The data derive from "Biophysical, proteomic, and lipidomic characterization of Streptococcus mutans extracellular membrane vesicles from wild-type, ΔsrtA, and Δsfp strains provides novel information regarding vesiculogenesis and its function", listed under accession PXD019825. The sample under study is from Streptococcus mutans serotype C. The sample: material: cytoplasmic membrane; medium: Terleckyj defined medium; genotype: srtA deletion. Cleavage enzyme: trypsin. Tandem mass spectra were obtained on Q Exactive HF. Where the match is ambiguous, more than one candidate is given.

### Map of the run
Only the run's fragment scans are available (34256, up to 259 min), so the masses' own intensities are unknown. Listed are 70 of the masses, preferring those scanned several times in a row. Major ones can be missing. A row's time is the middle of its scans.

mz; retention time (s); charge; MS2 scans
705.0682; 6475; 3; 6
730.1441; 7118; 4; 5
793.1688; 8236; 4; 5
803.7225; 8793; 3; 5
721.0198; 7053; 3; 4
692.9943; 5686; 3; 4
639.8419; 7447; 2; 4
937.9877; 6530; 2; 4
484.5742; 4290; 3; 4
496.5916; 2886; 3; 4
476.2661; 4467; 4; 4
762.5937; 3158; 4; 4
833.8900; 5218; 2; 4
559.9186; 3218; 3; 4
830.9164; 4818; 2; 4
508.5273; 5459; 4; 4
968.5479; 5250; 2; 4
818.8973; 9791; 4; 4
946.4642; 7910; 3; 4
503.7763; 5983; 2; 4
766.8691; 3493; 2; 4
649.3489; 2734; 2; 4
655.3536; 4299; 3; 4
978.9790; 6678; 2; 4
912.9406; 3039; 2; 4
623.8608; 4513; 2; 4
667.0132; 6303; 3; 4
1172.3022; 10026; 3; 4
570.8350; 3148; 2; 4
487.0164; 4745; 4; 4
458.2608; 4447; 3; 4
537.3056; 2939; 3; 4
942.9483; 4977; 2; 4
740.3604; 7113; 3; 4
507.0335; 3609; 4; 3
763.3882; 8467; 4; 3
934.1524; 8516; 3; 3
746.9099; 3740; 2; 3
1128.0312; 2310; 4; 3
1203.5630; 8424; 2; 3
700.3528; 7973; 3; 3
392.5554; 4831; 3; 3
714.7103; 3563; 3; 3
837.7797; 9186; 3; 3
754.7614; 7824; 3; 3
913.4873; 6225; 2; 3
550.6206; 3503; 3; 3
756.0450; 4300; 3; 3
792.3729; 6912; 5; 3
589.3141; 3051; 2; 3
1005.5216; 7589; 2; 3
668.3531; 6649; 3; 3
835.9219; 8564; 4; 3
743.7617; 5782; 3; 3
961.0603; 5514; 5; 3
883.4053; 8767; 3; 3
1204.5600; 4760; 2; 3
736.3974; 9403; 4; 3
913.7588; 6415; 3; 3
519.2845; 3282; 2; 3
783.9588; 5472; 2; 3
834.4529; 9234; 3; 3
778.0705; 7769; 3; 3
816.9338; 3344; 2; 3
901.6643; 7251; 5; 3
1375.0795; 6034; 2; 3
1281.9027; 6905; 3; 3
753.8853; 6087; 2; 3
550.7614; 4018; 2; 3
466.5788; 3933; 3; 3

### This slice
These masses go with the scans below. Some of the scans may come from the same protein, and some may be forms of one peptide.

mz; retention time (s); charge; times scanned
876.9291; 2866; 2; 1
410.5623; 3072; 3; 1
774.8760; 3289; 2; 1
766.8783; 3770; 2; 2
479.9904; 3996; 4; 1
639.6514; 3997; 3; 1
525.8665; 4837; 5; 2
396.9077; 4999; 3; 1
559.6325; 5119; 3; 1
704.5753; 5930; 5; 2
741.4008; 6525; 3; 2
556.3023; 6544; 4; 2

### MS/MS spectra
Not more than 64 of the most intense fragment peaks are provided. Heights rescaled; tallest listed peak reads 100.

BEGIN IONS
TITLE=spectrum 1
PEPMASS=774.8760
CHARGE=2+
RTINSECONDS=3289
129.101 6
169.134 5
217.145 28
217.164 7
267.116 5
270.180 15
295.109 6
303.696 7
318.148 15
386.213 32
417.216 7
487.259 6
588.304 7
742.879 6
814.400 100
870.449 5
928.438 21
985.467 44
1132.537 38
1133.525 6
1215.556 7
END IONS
Annotated peaks: a2 129.101, int M(ox)F-CO 267.116, b3 270.180, int M(ox)F 295.109, int GIM(ox) 318.148, y4 386.213, b4 417.216, y5 487.259, y6 588.304, p-CH4SO²⁺ 742.879, y8 814.400, y9 928.438, y10 985.467, y11 1132.537
Putative IDs:
- VGIM(ox)FGNPETTPGGR (99%)
Source protein: Protein RecA (recA, P27624)

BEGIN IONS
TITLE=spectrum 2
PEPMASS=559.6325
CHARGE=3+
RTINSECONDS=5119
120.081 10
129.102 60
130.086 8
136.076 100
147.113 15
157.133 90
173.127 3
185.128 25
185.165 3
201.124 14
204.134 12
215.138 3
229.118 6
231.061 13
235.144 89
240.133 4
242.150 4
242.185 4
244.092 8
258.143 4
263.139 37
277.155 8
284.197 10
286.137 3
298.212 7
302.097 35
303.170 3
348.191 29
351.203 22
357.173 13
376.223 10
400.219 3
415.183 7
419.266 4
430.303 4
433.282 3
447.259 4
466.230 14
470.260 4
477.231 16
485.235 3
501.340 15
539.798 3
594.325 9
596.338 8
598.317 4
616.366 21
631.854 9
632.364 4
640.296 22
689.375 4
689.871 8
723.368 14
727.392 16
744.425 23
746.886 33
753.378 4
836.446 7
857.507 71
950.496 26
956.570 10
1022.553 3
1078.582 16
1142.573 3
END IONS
Annotated peaks: immonium F 120.081, y1-H2O 129.102, y1-NH3 130.086, y1 147.113, a2 157.133, b2 185.128, y2 204.134, int DDA 302.097, y3 351.203, b4 415.183, y4 466.230, y9²⁺ 539.798, y5 594.325, y10²⁺ 596.338, y11²⁺ 631.854, y12²⁺ 689.375, y6 723.368, b7 727.392, y13²⁺ 746.886, y7 836.446, y8 950.496, y9 1078.582
Putative IDs:
- ALDDALKNIEKDFGK (99%)
Source protein: Protein RecA (recA, P27624)
Apparently also in the isolation window: KVGDLIQKGDLLAEIYSNEK, charge 4, m/z 559.06; its peaks: b4 400.219, y4 477.231, y5 640.296, y6 753.378

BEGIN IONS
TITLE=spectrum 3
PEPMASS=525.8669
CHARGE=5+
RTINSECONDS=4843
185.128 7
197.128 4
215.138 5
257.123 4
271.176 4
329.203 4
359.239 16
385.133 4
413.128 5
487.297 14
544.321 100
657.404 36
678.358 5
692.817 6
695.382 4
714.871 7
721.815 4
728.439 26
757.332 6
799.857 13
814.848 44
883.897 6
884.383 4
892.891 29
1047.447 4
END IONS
Annotated peaks: int IA 185.128, int GQA 257.123, y2-NH3 271.176, y6²⁺ 329.203, y3 359.239, y4 487.297, y5 544.321, y6 657.404, b13²⁺ 692.817, y7 728.439, b14²⁺ 757.332, b15²⁺ 814.848, b17-H2O²⁺ 883.897, b17²⁺ 892.891, b10 1047.447
Putative IDs:
- ADGDLHVDSHHTVEDVGIALGQALR (90%)
Source protein: Imidazoleglycerol-phosphate dehydratase (hisB, Q8DTQ9)

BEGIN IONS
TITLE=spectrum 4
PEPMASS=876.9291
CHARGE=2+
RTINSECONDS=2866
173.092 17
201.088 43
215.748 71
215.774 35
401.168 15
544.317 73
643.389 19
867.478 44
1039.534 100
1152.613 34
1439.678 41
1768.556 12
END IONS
Annotated peaks: a2 173.092, b2 201.088, int IDGD 401.168, y5 544.317, y6 643.389, y8 867.478, y10 1039.534, y11 1152.613, y14 1439.678
Putative IDs:
- AEIDGDIGDSHVGLQAR (90%)
Source protein: Protein RecA (recA, P27624)

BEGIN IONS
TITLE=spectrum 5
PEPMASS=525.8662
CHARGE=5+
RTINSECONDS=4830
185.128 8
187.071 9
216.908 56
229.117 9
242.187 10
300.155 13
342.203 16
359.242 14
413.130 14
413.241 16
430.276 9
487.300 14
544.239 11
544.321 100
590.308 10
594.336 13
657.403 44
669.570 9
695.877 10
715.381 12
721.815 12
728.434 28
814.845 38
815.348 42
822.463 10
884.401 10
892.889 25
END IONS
The same precursor as scan 3 and at about the same time. The peaks in common include scan 3's b15²⁺, b17²⁺, y3, y4, y5, y6 and y7.
Annotated peaks: int IA 185.128, b2 187.071, int DL 229.117, y3 359.242, y4 487.300, y5 544.321, y6 657.403, y7 728.434, b15²⁺ 814.845, b15²⁺ 13C 815.348, b17²⁺ 892.889
Putative IDs:
- ADGDLHVDSHHTVEDVGIALGQALR (90%)
Source protein: Imidazoleglycerol-phosphate dehydratase (hisB, Q8DTQ9)

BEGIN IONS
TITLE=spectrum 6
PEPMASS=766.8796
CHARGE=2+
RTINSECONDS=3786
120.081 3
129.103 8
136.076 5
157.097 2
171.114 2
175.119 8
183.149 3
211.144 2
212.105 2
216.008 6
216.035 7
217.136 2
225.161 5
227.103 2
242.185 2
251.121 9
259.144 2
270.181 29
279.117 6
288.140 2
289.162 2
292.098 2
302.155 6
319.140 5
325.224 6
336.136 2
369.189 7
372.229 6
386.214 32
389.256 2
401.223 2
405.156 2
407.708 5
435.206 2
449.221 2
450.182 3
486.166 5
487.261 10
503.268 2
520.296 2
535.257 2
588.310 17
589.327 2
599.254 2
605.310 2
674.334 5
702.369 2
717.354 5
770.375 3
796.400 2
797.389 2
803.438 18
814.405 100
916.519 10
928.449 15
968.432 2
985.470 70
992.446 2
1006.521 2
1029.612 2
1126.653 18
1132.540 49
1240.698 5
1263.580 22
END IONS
Compared with scan 1, the neutral mass is about 15.99 Da lighter. The peaks in common include that scan's b3, y4, y5, y6, y8, y9, y10 and y11. Moved by the same mass: that scan's b4 to 401.223.
Annotated peaks: immonium F 120.081, a2 129.103, b2 157.097, int GI 171.114, y1 175.119, int NP 212.105, int PE 227.103, a3 242.185, int MF-CO 251.121, b3 270.181, int MF 279.117, y3 289.162, int GIM 302.155, int FGN 319.140, int MFG 336.136, y4-NH3 369.189, y4 386.214, b4 401.223, y8²⁺ 407.708, int GIMF 449.221, int MFGN 450.182, y5 487.261, y6 588.310, b6 605.310, y7 717.354, y8-H2O 796.400, y8 814.405, y9 928.449, y10 985.470, y11 1132.540, y12 1263.580
Putative IDs:
- VGIMFGNPETTPGGR (99%)
Source protein: Protein RecA (recA, P27624)

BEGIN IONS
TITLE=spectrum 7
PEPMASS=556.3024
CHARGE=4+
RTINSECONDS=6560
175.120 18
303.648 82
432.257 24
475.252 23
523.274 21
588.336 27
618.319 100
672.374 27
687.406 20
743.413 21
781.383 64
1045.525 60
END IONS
Annotated peaks: y1 175.120, y4 432.257, y6 618.319, y7 781.383
Putative IDs:
- VAPPFKEAFVEIIYGEGISR (60%)
- anything else (40%)
Source protein: Protein RecA (recA, P27624), if the peptide is right

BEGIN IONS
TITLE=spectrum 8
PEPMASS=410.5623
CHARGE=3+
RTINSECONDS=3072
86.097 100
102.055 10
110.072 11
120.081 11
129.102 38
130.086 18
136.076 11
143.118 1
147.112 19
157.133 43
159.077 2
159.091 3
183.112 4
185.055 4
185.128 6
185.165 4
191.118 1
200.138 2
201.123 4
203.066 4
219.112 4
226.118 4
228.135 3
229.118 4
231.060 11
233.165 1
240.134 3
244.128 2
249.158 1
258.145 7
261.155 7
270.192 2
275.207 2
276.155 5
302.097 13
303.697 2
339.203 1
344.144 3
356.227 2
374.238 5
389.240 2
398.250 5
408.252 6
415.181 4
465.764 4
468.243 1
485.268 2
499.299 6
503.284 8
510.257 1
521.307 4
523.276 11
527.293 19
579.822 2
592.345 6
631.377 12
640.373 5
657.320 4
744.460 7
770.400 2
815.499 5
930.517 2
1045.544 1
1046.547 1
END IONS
Compared with scan 2, this peptide measures about 447.21 Da lighter. The peaks in common include that scan's b2, b4 and y1. Moved by the same mass, divided by the ion's charge: scan 2's y6 to 276.155 (y2 here), y7 to 389.240 (y3 here), y8 to 503.284 (y4 here), y9 to 631.377 (y5 here), y11²⁺ to 408.252 (y7²⁺ here).
Annotated peaks: immonium L/I 86.097, immonium E 102.055, y1-H2O 129.102, y1-NH3 130.086, y1 147.112, a2 157.133, b2 185.128, int NI-CO 200.138, int LD-CO 201.123, int DD-CO 203.066, int NI 228.135, int LD 229.118, int DD 231.060, y2-H2O 258.145, y2 276.155, int DDA 302.097, int LDD 344.144, int LKN 356.227, y3 389.240, y7²⁺ 408.252, b4 415.181, y8²⁺ 465.764, y4-H2O 485.268, y4 503.284, y9²⁺ 523.276, y10²⁺ 579.822, y5 631.377, y6 744.460, y7 815.499, y8 930.517, y9 1045.544, y9 13C 1046.547
Putative IDs:
- ALDDALKNIEK (99%)
Source protein: Protein RecA (recA, P27624)
Apparently also in the isolation window: RIQELAFLNK, charge 3, m/z 411.24; its peaks: y2 261.155, b2 270.192, y3 374.238, b3 398.250, y4 521.307, b4 527.293, y5 592.345, b5 640.373

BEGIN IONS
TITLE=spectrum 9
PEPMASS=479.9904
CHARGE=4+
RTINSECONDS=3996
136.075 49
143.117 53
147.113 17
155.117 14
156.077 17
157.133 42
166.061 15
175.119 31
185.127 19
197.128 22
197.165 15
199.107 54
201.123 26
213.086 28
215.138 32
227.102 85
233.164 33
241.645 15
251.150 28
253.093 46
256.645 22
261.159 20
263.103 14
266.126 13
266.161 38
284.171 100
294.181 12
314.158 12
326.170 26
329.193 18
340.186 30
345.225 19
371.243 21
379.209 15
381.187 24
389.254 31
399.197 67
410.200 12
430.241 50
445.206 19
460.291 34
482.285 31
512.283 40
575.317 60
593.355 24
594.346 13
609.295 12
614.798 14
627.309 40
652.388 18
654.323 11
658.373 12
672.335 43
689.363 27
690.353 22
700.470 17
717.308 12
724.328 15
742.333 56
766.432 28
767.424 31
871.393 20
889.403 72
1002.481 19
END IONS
Annotated peaks: y1 147.113, int LA-CO 157.133, int LA 185.127, int PE-CO 199.107, int PE 227.102, int FL-CO 233.164, int DH 253.093, y4²⁺ 256.645, int FL 261.159, int FD 263.103, y2-H2O 266.161, y2 284.171, y5²⁺ 314.158, int PEI 340.186, b3-H2O 371.243, y3-H2O 381.187, b3 389.254, y3 399.197, y10³⁺ 410.200, y7²⁺ 445.206, b4 460.291, y4 512.283, b5 575.317, y5-H2O 609.295, y10²⁺ 614.798, y5 627.309, b6-NH3 672.335, b6 689.363, int PEIFDD 717.308, y6-H2O 724.328, y6 742.333, y7-H2O 871.393, y7 889.403, y8 1002.481
Putative IDs:
- KFLADNPEIFDDIDHK (99%)
Source protein: Protein RecA (recA, P27624)
Apparently also in the isolation window: GLIHQPNTSKLPDLINGIHAVR, charge 5, m/z 479.47; its peaks: y1 175.119, y3 345.225, y4 482.285, y6 652.388, y7 766.432

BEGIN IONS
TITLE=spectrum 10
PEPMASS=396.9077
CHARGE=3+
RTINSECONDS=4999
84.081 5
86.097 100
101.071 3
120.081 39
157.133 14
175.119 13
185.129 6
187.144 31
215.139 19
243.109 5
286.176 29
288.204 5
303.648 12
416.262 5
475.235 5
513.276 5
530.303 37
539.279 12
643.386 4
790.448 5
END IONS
Annotated peaks: immonium L/I 86.097, immonium Q 101.071, immonium F 120.081, int IA-CO 157.133, y1 175.119, int IA 185.129, a2 187.144, b2 215.139, int NQ 243.109, b3 286.176, y2 288.204, y3 416.262, y4-NH3 513.276, y4 530.303, y5 643.386, y6 790.448
Putative IDs:
- TIAIFINQLR (99%)
Source protein: Protein RecA (recA, P27624)

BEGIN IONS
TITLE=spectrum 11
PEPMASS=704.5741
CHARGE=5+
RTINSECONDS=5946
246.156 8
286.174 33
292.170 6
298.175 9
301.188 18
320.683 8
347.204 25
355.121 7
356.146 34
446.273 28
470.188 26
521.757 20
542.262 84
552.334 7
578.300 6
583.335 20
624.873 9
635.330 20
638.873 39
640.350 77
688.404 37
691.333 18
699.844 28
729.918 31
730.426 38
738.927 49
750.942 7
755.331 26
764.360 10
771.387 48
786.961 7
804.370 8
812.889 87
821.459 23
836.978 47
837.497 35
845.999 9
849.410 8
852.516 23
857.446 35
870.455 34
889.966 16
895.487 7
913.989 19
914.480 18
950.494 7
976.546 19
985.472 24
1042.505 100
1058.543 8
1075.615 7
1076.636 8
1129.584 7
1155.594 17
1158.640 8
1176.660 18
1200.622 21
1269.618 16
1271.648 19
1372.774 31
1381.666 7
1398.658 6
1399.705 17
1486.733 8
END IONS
Annotated peaks: no ion series assigned
Putative IDs: not identified

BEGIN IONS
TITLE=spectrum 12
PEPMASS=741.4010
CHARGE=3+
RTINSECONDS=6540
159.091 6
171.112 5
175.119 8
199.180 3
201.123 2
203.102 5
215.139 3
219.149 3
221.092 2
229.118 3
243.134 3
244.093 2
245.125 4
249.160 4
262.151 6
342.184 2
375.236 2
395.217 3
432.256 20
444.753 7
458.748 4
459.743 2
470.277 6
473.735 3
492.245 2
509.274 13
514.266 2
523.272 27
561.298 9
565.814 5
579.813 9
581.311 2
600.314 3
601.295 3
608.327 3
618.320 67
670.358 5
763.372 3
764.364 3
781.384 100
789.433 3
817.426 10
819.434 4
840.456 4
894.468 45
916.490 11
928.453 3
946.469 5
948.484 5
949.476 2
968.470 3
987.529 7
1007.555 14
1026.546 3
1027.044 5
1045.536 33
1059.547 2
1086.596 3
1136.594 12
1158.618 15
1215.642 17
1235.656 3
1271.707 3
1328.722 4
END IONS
Annotated peaks: b2 171.112, y1 175.119, int IS 201.123, int EI-CO 215.139, int YG 221.092, int VE 229.118, int EI 243.134, int GEG 244.093, y2-NH3 245.125, y2 262.151, y3 375.236, y4 432.256, int PPFK 470.277, y5 561.298, y6-H2O 600.314, y6-NH3 601.295, b11²⁺ 608.327, y6 618.320, int PPFKEA 670.358, y7-H2O 763.372, y7-NH3 764.364, y7 781.384, b8 840.456, y8 894.468, b9 987.529, y9 1007.555, y18²⁺ 1026.546, y18²⁺ 13C 1027.044, b10 1086.596, y10 1136.594, b11 1215.642, y11 1235.656, b12 1328.722
Putative IDs:
- VAPPFKEAFVEIIYGEGISR (99%)
Source protein: Protein RecA (recA, P27624)

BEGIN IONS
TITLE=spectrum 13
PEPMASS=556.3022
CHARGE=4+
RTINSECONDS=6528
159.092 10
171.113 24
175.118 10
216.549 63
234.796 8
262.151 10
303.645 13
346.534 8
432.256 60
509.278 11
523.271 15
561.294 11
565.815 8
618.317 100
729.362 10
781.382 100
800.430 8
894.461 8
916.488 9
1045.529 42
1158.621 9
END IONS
Same neutral mass as scan 12, at another charge and at about the same time. Shared peaks include that scan's b2, y1, y2, y4, y5, y6, y7 and y8.
Annotated peaks: b2 171.113, y1 175.118, y2 262.151, y4 432.256, y5 561.294, y6 618.317, y7 781.382, y8 894.461
Putative IDs:
- VAPPFKEAFVEIIYGEGISR (90%)
Source protein: Protein RecA (recA, P27624)

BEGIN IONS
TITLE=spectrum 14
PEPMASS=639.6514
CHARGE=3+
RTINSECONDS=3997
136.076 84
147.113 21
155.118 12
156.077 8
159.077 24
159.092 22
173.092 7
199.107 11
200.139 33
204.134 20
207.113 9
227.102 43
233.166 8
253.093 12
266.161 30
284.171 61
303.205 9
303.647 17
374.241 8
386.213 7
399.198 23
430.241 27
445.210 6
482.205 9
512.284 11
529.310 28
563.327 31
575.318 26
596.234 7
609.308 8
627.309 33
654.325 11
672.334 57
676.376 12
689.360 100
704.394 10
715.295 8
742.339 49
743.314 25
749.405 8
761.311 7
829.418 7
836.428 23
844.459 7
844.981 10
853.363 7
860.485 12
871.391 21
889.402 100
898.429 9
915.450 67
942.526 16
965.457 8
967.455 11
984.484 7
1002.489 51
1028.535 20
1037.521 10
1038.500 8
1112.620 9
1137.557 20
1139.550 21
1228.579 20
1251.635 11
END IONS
The same neutral mass as scan 9, in a different charge state and at about the same time. Shared peaks include that scan's y2, y3, y4, y5, y6, y7, y7²⁺ and y8.
Annotated peaks: y1 147.113, int PE-CO 199.107, int PE 227.102, int DH 253.093, y2-H2O 266.161, y2 284.171, y3 399.198, y7²⁺ 445.210, y4 512.284, b5 575.318, y5-H2O 609.308, y5 627.309, b6-NH3 672.334, b6 689.360, y6 742.339, y7-H2O 871.391, y7 889.402, b8-NH3 898.429, b8 915.450, y8-H2O 984.484, y8 1002.489, b9 1028.535, y10 1228.579
Putative IDs:
- KFLADNPEIFDDIDHK (99%)
Source protein: Protein RecA (recA, P27624)

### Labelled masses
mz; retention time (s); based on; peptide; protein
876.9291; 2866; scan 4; AEIDGDIGDSHVGLQAR; recA
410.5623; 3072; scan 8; ALDDALKNIEK; recA
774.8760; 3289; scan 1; VGIM(ox)FGNPETTPGGR; recA
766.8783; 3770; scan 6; VGIMFGNPETTPGGR; recA
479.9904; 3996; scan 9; KFLADNPEIFDDIDHK; recA
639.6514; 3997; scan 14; KFLADNPEIFDDIDHK; recA
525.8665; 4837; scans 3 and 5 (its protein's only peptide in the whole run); ADGDLHVDSHHTVEDVGIALGQALR; hisB (rests on one peptide)
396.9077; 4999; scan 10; TIAIFINQLR; recA
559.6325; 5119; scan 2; ALDDALKNIEKDFGK; recA
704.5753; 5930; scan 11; unknown; -
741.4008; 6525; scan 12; VAPPFKEAFVEIIYGEGISR; recA
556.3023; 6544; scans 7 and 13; VAPPFKEAFVEIIYGEGISR; recA

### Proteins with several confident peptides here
- Scans 1, 2, 4, 6, 8, 9, 10, 12, 13 and 14: 7 peptides of Protein RecA (recA, P27624). These scans cover residues 22-36, 166-182, 200-209, 212-226, 268-287 and 324-339 of its 383 residues. Scan 7 may belong here too.